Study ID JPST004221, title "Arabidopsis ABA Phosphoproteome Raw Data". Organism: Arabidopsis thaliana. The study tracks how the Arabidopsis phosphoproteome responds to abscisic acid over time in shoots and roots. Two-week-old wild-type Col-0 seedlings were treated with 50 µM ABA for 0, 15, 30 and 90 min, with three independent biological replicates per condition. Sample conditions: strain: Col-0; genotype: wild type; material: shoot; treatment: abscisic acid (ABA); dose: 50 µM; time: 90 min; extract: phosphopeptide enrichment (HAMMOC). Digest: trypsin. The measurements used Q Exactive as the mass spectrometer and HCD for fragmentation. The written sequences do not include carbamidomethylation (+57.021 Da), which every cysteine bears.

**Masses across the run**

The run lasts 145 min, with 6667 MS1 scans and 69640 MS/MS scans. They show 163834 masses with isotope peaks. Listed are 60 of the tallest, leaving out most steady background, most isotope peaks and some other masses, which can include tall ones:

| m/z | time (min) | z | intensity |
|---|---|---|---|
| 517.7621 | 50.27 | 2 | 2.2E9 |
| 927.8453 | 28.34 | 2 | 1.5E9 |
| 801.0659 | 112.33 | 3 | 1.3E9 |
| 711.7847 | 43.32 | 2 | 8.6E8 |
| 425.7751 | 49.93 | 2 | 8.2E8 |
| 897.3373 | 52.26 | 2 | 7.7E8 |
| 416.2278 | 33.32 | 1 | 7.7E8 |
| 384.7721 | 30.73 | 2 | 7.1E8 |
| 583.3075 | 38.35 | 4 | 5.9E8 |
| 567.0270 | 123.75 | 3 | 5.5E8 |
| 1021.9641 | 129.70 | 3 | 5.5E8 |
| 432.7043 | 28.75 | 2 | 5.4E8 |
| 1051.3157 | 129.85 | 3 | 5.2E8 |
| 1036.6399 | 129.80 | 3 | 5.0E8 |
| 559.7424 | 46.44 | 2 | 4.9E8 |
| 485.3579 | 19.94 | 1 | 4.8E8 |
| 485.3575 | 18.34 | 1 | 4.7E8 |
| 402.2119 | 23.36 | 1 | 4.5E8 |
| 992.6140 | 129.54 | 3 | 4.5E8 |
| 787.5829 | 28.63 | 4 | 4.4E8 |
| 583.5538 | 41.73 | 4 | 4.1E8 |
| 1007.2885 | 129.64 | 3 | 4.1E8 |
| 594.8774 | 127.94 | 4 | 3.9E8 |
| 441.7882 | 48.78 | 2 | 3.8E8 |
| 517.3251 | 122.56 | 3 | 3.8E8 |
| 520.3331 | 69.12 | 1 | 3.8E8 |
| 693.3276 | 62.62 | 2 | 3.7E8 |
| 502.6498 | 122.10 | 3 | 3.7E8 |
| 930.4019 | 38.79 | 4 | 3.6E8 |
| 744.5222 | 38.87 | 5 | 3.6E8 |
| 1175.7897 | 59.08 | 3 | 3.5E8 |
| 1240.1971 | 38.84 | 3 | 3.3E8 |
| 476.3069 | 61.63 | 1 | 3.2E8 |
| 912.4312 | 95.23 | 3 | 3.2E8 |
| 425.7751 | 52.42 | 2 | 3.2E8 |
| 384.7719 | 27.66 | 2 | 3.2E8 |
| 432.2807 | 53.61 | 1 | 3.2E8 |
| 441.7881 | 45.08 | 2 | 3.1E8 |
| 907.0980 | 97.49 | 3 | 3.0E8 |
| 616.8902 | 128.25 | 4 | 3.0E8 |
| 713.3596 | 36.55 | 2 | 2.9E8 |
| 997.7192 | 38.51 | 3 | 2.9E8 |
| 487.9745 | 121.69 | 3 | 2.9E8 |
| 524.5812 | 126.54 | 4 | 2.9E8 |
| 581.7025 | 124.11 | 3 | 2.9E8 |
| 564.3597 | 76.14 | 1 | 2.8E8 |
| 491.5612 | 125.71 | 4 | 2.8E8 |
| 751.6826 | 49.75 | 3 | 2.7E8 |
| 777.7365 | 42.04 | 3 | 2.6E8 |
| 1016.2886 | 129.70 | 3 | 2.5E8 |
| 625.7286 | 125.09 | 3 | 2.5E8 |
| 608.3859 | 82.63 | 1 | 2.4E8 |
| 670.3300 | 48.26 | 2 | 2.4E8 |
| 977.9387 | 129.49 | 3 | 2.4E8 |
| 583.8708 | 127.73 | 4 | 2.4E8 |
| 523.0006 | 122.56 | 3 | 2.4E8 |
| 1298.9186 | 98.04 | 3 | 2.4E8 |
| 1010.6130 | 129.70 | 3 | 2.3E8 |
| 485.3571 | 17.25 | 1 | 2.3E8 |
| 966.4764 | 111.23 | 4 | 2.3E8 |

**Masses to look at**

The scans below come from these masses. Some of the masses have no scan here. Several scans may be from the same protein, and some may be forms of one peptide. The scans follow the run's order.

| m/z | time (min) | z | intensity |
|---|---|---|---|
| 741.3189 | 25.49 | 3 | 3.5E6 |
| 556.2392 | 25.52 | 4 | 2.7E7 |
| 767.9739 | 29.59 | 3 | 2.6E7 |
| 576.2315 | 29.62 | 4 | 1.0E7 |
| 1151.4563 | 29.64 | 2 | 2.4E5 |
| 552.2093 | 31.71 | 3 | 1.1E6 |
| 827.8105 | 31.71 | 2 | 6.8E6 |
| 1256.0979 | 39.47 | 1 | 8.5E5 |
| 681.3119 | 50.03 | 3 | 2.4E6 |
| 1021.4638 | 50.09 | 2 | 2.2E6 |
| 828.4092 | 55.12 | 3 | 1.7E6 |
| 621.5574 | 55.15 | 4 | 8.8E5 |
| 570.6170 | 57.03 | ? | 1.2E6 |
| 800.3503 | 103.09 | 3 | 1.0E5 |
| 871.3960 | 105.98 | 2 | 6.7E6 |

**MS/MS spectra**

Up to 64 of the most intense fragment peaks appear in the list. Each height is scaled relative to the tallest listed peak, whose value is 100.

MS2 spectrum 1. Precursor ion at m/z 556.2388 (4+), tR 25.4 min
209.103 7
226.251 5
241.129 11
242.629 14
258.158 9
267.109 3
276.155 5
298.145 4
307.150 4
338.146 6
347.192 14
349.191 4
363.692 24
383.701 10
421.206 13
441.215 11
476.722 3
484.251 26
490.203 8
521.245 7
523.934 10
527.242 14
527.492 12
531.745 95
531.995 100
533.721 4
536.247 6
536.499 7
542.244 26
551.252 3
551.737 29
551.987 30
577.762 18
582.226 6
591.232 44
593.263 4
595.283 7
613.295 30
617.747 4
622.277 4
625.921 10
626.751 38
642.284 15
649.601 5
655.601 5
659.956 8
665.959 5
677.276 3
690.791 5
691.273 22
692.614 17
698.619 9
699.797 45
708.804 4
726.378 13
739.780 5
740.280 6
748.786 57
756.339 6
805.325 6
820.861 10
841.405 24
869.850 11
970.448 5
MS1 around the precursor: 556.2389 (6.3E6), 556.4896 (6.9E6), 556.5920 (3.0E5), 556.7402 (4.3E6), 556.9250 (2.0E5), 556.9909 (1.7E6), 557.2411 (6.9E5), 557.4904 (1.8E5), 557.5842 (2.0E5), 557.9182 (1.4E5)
Proposed sequence: TRPGRES[+79.9663]DSDAEDLEHAEK (confident, 99%)
Labelled peaks: int(HA) at 209.10, b2-NH3 at 241.13, y4++ at 242.63, b2 at 258.16, int(EH) at 267.11, y2 at 276.16, y5-H2O++ at 298.15, y5++ at 307.15, int(EHA) at 338.15, y3 at 347.19, b6++ at 349.19, y6++ at 363.69, b7-H3PO4++ at 383.70, y7++ at 421.21, b8-H3PO4++ at 441.22, y8-H2O++ at 476.72, y4 at 484.25, b8++ at 490.20, y9++ at 521.25, precursor-H3PO4++++ at 531.75, precursor-H3PO4++++ iso1 at 532.00, b9++ at 533.72, b10-H3PO4++ at 542.24, precursor-H2O++++ at 551.74, precursor-NH3++++ at 551.99, b11-H3PO4++ at 577.76, b10-H2O++ at 582.23, b10++ at 591.23, y5-H2O at 595.28, y5 at 613.30, b11-H2O++ at 617.75, y11++ at 622.28, b16+++ at 625.92, b11++ at 626.75, b12-H3PO4++ at 642.28, b17+++ at 649.60, y17+++ at 655.60, b12++ at 691.27, b18+++ at 692.61, b13-H3PO4++ at 699.80, y6 at 726.38, b13-H2O++ at 739.78, b13-H2O++ iso1 at 740.28, b13++ at 748.79, b14-H3PO4++ at 756.34, b14++ at 805.33, b15-H3PO4++ at 820.86, y7 at 841.41, b15++ at 869.85, y8 at 970.45

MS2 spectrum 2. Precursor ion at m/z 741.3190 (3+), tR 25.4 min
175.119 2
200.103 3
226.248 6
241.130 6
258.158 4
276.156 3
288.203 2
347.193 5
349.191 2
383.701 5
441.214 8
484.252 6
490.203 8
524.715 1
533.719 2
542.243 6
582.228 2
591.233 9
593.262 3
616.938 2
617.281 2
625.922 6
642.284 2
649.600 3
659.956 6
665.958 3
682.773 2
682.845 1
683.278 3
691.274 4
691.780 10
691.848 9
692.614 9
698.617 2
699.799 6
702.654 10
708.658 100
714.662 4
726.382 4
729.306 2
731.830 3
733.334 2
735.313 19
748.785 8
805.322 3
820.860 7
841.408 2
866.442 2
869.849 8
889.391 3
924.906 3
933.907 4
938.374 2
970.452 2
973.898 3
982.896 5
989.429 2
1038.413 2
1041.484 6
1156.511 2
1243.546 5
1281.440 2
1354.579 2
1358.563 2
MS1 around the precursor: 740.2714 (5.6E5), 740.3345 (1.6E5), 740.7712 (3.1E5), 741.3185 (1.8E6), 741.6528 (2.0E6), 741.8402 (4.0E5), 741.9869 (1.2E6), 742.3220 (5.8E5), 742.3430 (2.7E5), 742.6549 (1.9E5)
The same neutral mass as scan 1, at another charge and at about the same time. Recurring here: scan 1's b14++, b15++, y2, y3, y4, y6, y7 and y8.
Proposed sequence: TRPGRES[+79.9663]DSDAEDLEHAEK (confident, 99%)
Labelled peaks: b2-NH3 at 241.13, b2 at 258.16, y2 at 276.16, y3 at 347.19, b6++ at 349.19, b7-H3PO4++ at 383.70, b8-H3PO4++ at 441.21, y4 at 484.25, b8++ at 490.20, b9-H2O++ at 524.72, b9++ at 533.72, b10-H3PO4++ at 542.24, b10-H2O++ at 582.23, b10++ at 591.23, b12-H3PO4++ at 642.28, b12++ at 691.27, b13-H3PO4++ at 699.80, precursor-H3PO4+++ at 708.66, y6 at 726.38, precursor-H2O+++ at 735.31, b13++ at 748.79, b14++ at 805.32, b15-H3PO4++ at 820.86, y7 at 841.41, b15++ at 869.85, b16-H3PO4++ at 889.39, b17-H3PO4++ at 924.91, y17-H3PO4++ at 933.91, b16++ at 938.37, y8 at 970.45, b17++ at 973.90, y17++ at 982.90, b18-H3PO4++ at 989.43, b18++ at 1038.41, y9 at 1041.48, y10 at 1156.51, y11 at 1243.55, y12 at 1358.56

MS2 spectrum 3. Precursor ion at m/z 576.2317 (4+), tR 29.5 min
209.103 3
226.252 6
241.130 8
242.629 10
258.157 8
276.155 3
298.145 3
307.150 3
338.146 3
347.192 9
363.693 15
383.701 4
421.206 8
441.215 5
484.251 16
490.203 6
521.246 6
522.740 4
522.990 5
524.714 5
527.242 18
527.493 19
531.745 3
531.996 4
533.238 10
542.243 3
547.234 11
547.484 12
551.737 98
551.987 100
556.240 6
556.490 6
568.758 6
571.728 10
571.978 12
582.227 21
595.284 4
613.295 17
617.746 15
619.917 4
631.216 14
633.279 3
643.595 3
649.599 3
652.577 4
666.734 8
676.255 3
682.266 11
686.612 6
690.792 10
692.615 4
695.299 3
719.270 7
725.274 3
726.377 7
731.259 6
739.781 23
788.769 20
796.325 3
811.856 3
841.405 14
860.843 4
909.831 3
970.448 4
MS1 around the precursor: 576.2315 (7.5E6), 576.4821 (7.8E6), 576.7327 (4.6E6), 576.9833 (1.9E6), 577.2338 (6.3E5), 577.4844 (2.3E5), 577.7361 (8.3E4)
Against scan 2, this peptide measures about 79.96 Da heavier. The peaks in common include scan 2's b2, b8++, y2, y3, y4, y6, y7 and y8. Shifted by that mass, divided by the ion's charge: that scan's b10++ to 631.22, b12++ to 731.26, b13++ to 788.77, b15++ to 909.83.
Proposed sequence: TRPGRES[+79.9663]DS[+79.9663]DAEDLEHAEK (confident, 98%)
Labelled peaks: int(HA) at 209.10, b2-NH3 at 241.13, y4++ at 242.63, b2 at 258.16, y2 at 276.16, y5-H2O++ at 298.15, y5++ at 307.15, int(EHA) at 338.15, y3 at 347.19, y6++ at 363.69, b7-H3PO4++ at 383.70, y7++ at 421.21, b8-H3PO4++ at 441.22, y4 at 484.25, b8++ at 490.20, y9++ at 521.25, b9-H3PO4++ at 524.71, precursor-H3PO4++++ at 551.74, precursor-H3PO4++++ iso1 at 551.99, precursor-H2O++++ at 571.73, precursor-NH3++++ at 571.98, b10-H3PO4++ at 582.23, y5-H2O at 595.28, y5 at 613.30, b11-H3PO4++ at 617.75, b10++ at 631.22, b16+++ at 652.58, b11++ at 666.73, b17+++ at 676.26, b18+++ at 719.27, y6 at 726.38, b12++ at 731.26, b13-H3PO4++ at 739.78, b13++ at 788.77, b14-H3PO4++ at 796.33, y7 at 841.41, b15-H3PO4++ at 860.84, b15++ at 909.83, y8 at 970.45

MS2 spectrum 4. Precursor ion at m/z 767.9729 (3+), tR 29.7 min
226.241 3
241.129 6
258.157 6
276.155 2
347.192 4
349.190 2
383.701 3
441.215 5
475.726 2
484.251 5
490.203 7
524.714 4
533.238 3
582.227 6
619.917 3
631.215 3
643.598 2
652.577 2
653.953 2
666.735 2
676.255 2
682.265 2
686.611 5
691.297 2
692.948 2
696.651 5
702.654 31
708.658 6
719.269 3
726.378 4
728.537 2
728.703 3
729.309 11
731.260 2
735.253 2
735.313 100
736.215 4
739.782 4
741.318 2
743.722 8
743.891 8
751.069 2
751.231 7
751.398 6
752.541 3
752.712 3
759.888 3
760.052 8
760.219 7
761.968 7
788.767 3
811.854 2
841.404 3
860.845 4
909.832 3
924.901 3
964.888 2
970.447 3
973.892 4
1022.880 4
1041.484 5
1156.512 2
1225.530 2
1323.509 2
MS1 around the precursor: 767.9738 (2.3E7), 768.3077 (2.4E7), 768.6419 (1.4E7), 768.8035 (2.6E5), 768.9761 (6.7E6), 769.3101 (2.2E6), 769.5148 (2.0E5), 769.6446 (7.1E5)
Same neutral mass as scan 3, at another charge and at about the same time. Shared peaks include that scan's b13++, b15++, y2, y3, y4, y6, y7 and y8.
Proposed sequence: TRPGRES[+79.9663]DS[+79.9663]DAEDLEHAEK (confident, 99%)
Labelled peaks: b2-NH3 at 241.13, b2 at 258.16, y2 at 276.16, y3 at 347.19, b6++ at 349.19, b7-H3PO4++ at 383.70, b8-H3PO4++ at 441.22, y4 at 484.25, b8++ at 490.20, b9-H3PO4++ at 524.71, b10-H3PO4++ at 582.23, b10++ at 631.22, b11++ at 666.74, b12-H3PO4++ at 682.27, y6 at 726.38, b12++ at 731.26, precursor-H3PO4+++ at 735.31, b13-H3PO4++ at 739.78, precursor-H2O+++ at 761.97, b13++ at 788.77, y7 at 841.40, b15-H3PO4++ at 860.85, b15++ at 909.83, b17-H3PO4++ at 964.89, y8 at 970.45, y17-H3PO4++ at 973.89, y17++ at 1022.88, y9 at 1041.48, y10 at 1156.51, y11-H3PO4 at 1225.53, y11 at 1323.51

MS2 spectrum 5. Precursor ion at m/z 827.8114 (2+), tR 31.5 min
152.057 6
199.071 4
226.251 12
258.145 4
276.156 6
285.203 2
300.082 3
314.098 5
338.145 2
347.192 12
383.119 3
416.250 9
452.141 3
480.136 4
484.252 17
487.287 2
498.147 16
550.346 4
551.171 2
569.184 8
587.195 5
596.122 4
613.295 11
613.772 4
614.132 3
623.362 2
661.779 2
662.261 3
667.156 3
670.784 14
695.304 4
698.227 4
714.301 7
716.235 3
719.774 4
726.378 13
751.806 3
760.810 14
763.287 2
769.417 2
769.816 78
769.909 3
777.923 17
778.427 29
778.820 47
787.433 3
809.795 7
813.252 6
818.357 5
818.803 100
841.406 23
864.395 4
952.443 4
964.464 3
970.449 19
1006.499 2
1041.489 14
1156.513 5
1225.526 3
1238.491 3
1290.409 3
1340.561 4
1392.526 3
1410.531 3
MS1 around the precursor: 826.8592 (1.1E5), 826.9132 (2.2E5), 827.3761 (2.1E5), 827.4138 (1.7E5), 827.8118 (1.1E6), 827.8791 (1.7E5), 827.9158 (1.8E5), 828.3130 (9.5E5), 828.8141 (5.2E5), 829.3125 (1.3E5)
Compared with scan 1, this peptide measures about 567.32 Da lighter. Shared peaks include scan 1's y2, y3, y4, y5, y6, y7 and y8.
Proposed sequence: ESDS[+79.9663]DAEDLEHAEK (confident, 99%)
Labelled peaks: b2-H2O at 199.07, y2-H2O at 258.15, y2 at 276.16, b3-H2O at 314.10, int(EHA) at 338.15, y3 at 347.19, y4 at 484.25, b6-H3PO4 at 587.20, b5-H2O at 596.12, y5 at 613.30, b5 at 614.13, y11++ at 662.26, b6-H2O at 667.16, y12-H3PO4++ at 670.78, y13-H3PO4++ at 714.30, b7-H3PO4 at 716.24, y12++ at 719.77, y6 at 726.38, y13++ at 763.29, precursor-H3PO4++ at 778.82, precursor-H2O++ at 818.80, y7 at 841.41, y8-H2O at 952.44, y8 at 970.45, y9 at 1041.49, y10 at 1156.51, y11-H3PO4 at 1225.53, b11-H2O at 1290.41, y12-H3PO4 at 1340.56, b13-H3PO4 at 1410.53

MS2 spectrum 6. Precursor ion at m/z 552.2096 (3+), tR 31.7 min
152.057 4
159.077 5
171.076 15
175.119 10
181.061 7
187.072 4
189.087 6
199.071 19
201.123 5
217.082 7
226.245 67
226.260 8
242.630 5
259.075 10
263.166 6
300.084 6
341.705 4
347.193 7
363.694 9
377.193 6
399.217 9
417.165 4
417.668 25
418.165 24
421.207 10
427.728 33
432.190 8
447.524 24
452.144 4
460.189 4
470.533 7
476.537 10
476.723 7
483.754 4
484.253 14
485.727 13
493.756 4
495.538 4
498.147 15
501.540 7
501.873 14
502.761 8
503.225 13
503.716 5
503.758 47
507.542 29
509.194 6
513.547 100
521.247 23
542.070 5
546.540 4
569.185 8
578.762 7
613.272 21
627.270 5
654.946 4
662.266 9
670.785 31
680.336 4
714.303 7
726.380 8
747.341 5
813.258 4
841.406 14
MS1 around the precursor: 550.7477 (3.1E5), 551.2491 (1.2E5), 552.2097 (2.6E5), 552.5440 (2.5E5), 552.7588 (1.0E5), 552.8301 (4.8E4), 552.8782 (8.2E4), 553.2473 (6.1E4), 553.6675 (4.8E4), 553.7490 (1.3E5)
Same neutral mass as scan 5, at another charge and at about the same time. Recurring here: scan 5's y3, y4, y6, y7 and y11++.
Proposed sequence: ESDS[+79.9663]DAEDLEHAEK (confident, 99%)
Labelled peaks: a2 at 189.09, b2-H2O at 199.07, b2 at 217.08, y4++ at 242.63, y3 at 347.19, y6++ at 363.69, y7++ at 421.21, y8-H2O++ at 476.72, y4 at 484.25, y8++ at 485.73, y13+++ at 509.19, y9++ at 521.25, precursor-NH3+++ at 546.54, y10++ at 578.76, y11-H3PO4++ at 613.27, y11++ at 662.27, y12-H3PO4++ at 670.79, y13-H3PO4++ at 714.30, y6 at 726.38, y7 at 841.41

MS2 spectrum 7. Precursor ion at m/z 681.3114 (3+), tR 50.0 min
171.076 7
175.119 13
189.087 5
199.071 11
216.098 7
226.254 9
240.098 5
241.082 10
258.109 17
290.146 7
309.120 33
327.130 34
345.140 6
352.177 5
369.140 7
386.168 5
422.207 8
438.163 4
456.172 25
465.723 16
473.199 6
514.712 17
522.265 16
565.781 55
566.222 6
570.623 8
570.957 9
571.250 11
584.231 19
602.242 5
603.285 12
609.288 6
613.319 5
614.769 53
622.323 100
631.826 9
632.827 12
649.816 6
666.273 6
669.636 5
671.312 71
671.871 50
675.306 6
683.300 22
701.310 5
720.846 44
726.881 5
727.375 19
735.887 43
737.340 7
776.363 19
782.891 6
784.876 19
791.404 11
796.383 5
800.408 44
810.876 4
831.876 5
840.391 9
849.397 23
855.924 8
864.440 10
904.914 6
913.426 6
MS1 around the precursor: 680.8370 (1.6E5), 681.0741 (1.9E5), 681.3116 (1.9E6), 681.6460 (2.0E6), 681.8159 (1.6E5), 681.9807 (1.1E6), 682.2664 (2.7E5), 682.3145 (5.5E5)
Proposed sequence: ESQEQVLSLSAS[+79.9663]QREDR (likely, 70%); or ESQEQVLSLS[+79.9663]ASQREDR (unlikely, 30%)
Positional isomers that this scan does not fully resolve.
Labelled peaks (first sequence): y1 at 175.12, a2 at 189.09, b2-H2O at 199.07, int(SQ) at 216.10, int(QE-H2O) at 240.10, int(QE) at 258.11, y2 at 290.15, b3-H2O at 327.13, b3 at 345.14, y5++ at 352.18, int(QEQ) at 386.17, y7-H3PO4++ at 422.21, b4-H2O at 456.17, y8-H3PO4++ at 465.72, int(SQEQ) at 473.20, y8++ at 514.71, y9-H3PO4++ at 522.27, y10-H3PO4++ at 565.78, y9++ at 571.25, b5-H2O at 584.23, b5 at 602.24, y15+++ at 609.29, y10++ at 614.77, y11-H3PO4++ at 622.32, y11++ at 671.31, precursor-H2O+++ at 675.31, b6-H2O at 683.30, b6 at 701.31, y12++ at 720.85, y13-H3PO4++ at 735.89, y13-NH3++ at 776.36, y13++ at 784.88, b7-H2O at 796.38, y14-H3PO4++ at 800.41, y14-H2O++ at 840.39, y14++ at 849.40, y15-H3PO4++ at 864.44, y15-NH3++ at 904.91, y15++ at 913.43

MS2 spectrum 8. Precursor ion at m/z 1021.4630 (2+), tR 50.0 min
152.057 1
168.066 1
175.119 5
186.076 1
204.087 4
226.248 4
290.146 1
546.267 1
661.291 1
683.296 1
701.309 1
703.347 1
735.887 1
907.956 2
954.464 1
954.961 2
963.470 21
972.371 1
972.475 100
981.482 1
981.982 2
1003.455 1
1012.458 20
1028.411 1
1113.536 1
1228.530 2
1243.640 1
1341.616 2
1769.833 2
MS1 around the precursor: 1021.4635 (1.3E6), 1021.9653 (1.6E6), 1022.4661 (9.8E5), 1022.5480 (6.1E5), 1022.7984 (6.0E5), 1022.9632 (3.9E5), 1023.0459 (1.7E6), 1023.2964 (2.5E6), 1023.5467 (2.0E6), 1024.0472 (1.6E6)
Proposed sequence: ESQEQVLSLSAS[+79.9663]QREDR (possible, 50%); or ESQEQVLSLS[+79.9663]ASQREDR (possible, 40%); or ESQEQVLS[+79.9663]LSASQREDR (unlikely, 5%)
Positional isomers that this scan does not fully resolve.
Labelled peaks (first sequence): y1 at 175.12, y2 at 290.15, b6-H2O at 683.30, b6 at 701.31, y5 at 703.35, y13-H3PO4++ at 735.89, y16-H3PO4++ at 907.96, precursor-H3PO4++ at 972.48, precursor-H2O++ at 1012.46, y8 at 1028.41, y10 at 1228.53, y11-H3PO4 at 1243.64, y11 at 1341.62, b16-H3PO4 at 1769.83

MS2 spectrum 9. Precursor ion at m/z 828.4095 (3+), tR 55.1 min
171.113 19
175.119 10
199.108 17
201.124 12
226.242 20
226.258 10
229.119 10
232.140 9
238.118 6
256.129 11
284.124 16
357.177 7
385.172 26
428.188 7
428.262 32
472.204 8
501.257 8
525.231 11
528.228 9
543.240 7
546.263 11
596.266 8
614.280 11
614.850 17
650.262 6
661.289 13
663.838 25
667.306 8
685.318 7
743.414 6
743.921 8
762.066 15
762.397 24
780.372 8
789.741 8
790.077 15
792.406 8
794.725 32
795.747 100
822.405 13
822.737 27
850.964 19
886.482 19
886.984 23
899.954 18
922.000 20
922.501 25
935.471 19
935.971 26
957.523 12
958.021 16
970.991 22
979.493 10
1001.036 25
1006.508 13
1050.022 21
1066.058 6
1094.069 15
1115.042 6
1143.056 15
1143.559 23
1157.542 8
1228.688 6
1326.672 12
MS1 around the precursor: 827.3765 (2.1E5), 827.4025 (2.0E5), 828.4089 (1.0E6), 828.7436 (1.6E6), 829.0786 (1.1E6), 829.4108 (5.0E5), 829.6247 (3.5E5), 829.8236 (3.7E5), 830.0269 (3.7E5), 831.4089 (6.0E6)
Proposed sequence: TPGESAAASQSAVPVEHRLS[+79.9663]PVGR (confident, 99%)
Labelled peaks: a2 at 171.11, y1 at 175.12, b2 at 199.11, int(VE-CO) at 201.12, int(VE) at 229.12, y2 at 232.14, b3-H2O at 238.12, b3 at 256.13, int(PGE) at 284.12, a4 at 357.18, b4 at 385.17, y4 at 428.26, b5 at 472.20, y8++ at 501.26, b6-H2O at 525.23, b6 at 543.24, b7-H2O at 596.27, b7 at 614.28, y11-H3PO4++ at 614.85, y11++ at 663.84, b8-H2O at 667.31, b8 at 685.32, y14-H3PO4++ at 743.41, y14-H3PO4++ iso1 at 743.92, y14++ at 792.41, y23+++ at 794.73, precursor-H3PO4+++ at 795.75, precursor-H2O+++ at 822.41, precursor-NH3+++ at 822.74, y16-H3PO4++ at 850.96, y17-H3PO4++ at 886.48, y17-H3PO4++ iso1 at 886.98, y16++ at 899.95, y18-H3PO4++ at 922.00, y18-H3PO4++ iso1 at 922.50, y17++ at 935.47, b19-H2O++ at 935.97, y19-H3PO4++ at 957.52, y19-H3PO4++ iso1 at 958.02, y18++ at 970.99, b20-H3PO4++ at 979.49, y20-H3PO4++ at 1001.04, y19++ at 1006.51, y20++ at 1050.02, y22-H3PO4++ at 1094.07, y22++ at 1143.06, y22++ iso1 at 1143.56, b13 at 1157.54, y11-H3PO4 at 1228.69, y11 at 1326.67

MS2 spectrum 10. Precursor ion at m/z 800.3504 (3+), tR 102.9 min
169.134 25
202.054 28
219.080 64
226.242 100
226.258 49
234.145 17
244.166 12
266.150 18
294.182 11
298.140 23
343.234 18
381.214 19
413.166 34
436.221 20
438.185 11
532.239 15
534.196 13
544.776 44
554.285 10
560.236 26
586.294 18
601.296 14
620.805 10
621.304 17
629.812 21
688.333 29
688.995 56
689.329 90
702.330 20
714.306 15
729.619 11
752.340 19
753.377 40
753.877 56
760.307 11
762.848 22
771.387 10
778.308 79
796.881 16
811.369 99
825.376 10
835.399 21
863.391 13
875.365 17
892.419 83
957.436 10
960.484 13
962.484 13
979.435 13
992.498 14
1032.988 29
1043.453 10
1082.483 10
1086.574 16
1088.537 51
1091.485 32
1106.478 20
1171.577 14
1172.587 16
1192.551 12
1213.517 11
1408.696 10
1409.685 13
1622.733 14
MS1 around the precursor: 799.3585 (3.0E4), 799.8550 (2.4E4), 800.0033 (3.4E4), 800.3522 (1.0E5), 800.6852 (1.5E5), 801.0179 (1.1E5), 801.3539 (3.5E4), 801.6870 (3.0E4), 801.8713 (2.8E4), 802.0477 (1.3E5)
Proposed sequence: AM[+15.9949]PAEDFPPAST[+79.9663]PVGFSGYFSK (probable, 95%)
Labelled peaks: b2 at 219.08, y2 at 234.15, int(PPA) at 266.15, int(PAE) at 298.14, y3 at 381.21, int(PAED) at 413.17, int(PPAST[+79.9663]) at 534.20, y10++ at 544.78, int(PAEDF) at 560.24, y11-H3PO4++ at 586.29, y5 at 601.30, y12-H3PO4++ at 629.81, y6 at 688.33, y13++ at 714.31, b7-H2O at 760.31, y14++ at 762.85, b7 at 778.31, y15++ at 811.37, y7 at 835.40, b8 at 875.37, y8 at 892.42, b10 at 1043.45, y20-NH3++ at 1082.48, y10 at 1088.54, y11-H3PO4 at 1171.58, y11-H3PO4 iso1 at 1172.59, b12-H3PO4 at 1213.52

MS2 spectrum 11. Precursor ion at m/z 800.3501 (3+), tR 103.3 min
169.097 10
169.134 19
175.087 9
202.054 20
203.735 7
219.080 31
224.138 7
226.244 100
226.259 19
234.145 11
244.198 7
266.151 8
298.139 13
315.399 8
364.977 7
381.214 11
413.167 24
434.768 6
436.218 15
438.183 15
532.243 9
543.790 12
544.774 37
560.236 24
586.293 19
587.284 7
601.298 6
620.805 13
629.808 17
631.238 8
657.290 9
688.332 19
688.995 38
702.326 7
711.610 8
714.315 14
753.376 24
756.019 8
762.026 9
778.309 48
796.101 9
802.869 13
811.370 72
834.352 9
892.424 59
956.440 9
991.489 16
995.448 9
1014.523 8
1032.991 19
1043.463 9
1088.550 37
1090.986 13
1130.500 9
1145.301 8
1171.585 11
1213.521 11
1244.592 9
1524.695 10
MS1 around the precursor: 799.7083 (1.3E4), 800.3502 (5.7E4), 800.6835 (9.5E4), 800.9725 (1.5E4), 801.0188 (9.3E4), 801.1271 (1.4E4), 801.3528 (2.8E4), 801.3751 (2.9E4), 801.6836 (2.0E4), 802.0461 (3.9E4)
The same precursor as scan 10 and at about the same time. Recurring here: scan 10's y3, y5, y6, y8, y10, y10++, y13++ and y15++.
Proposed sequence: AM[+15.9949]PAEDFPPAST[+79.9663]PVGFSGYFSK (probable, 95%); or AM[+15.9949]PAEDFPPAS[+79.9663]TPVGFSGYFSK (unlikely, 5%)
Positional isomers that this scan does not fully resolve.
Labelled peaks (first sequence): int(PA) at 169.10, b2 at 219.08, y2 at 234.15, int(PPA) at 266.15, int(PAE) at 298.14, y3 at 381.21, int(PAED) at 413.17, y10++ at 544.77, int(PAEDF) at 560.24, y11-H3PO4++ at 586.29, y5 at 601.30, y12-H3PO4++ at 629.81, b6 at 631.24, int(PAEDFP) at 657.29, y6 at 688.33, y13++ at 714.32, b7 at 778.31, y15++ at 811.37, y8 at 892.42, y9 at 991.49, b10 at 1043.46, y10 at 1088.55, y20++ at 1090.99, y11-H3PO4 at 1171.59, b12-H3PO4 at 1213.52, y14 at 1524.70

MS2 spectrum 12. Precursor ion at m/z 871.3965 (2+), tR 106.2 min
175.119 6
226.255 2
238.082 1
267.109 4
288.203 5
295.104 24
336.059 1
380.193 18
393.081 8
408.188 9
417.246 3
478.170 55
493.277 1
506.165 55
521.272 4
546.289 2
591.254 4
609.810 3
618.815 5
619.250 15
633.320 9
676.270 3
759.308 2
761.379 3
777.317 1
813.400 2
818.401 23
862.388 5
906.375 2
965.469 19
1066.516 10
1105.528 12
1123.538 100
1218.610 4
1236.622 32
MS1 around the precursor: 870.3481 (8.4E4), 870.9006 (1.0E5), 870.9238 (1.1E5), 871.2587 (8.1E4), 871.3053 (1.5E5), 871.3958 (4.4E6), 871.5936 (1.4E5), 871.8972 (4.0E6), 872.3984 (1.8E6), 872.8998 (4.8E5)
Proposed sequence: [-17.0265]-QGS[+79.9663]GIIGTFGQSEELR (confident, 99%)
Labelled peaks: y1 at 175.12, b3-H3PO4 at 238.08, y2 at 288.20, b4-H3PO4 at 295.10, b3 at 336.06, b4 at 393.08, b5-H3PO4 at 408.19, y3 at 417.25, a5 at 478.17, b5 at 506.17, b6-H3PO4 at 521.27, y4 at 546.29, a6 at 591.25, y11-H2O++ at 609.81, y11++ at 618.82, b6 at 619.25, y5 at 633.32, b7 at 676.27, b8-H2O at 759.31, y6 at 761.38, b8 at 777.32, y7 at 818.40, precursor-H2O++ at 862.39, b9-H2O at 906.38, y8 at 965.47, y9 at 1066.52, y10-H2O at 1105.53, y10 at 1123.54, y11-H2O at 1218.61, y11 at 1236.62

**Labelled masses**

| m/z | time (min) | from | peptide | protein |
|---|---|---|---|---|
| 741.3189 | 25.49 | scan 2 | TRPGRES[+79.9663]DSDAEDLEHAEK | VIP1 |
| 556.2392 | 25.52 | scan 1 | TRPGRES[+79.9663]DSDAEDLEHAEK | VIP1 |
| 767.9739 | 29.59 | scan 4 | TRPGRES[+79.9663]DS[+79.9663]DAEDLEHAEK | VIP1 |
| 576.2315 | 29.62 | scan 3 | TRPGRES[+79.9663]DS[+79.9663]DAEDLEHAEK | VIP1 |
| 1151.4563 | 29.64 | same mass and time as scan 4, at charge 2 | TRPGRES[+79.9663]DS[+79.9663]DAEDLEHAEK | VIP1 |
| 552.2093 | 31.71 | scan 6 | ESDS[+79.9663]DAEDLEHAEK | VIP1 |
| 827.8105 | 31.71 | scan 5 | ESDS[+79.9663]DAEDLEHAEK | VIP1 |
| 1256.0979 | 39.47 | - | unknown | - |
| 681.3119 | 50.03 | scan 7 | ESQEQVLSLSAS[+79.9663]QREDR (site uncertain) | VIP1 |
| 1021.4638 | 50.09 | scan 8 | ESQEQVLSLSAS[+79.9663]QREDR (site uncertain) | VIP1 |
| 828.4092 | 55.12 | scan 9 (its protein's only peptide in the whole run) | TPGESAAASQSAVPVEHRLS[+79.9663]PVGR | hypothetical protein (A0A178WMK6) (rests on one peptide) |
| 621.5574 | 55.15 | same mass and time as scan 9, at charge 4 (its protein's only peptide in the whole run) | TPGESAAASQSAVPVEHRLS[+79.9663]PVGR | hypothetical protein (A0A178WMK6) (rests on one peptide) |
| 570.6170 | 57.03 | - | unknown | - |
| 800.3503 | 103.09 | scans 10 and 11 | AM[+15.9949]PAEDFPPAST[+79.9663]PVGFSGYFSK | VIP1 |
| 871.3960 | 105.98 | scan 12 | [-17.0265]-QGS[+79.9663]GIIGTFGQSEELR | VIP1 (or a close relative) |

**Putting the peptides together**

- Scans 1, 2, 3, 4, 5, 6, 7, 8, 10, 11 and 12: 5 peptides of Inositol hexakisphosphate and diphosphoinositol-pentakisphosphate kinase VIP1 (VIP1, F4J8C6). These scans cover residues 350-365, 429-447, 810-826 and 1005-1026 of its 1050 residues. 1 of the peptides could also come from a close relative.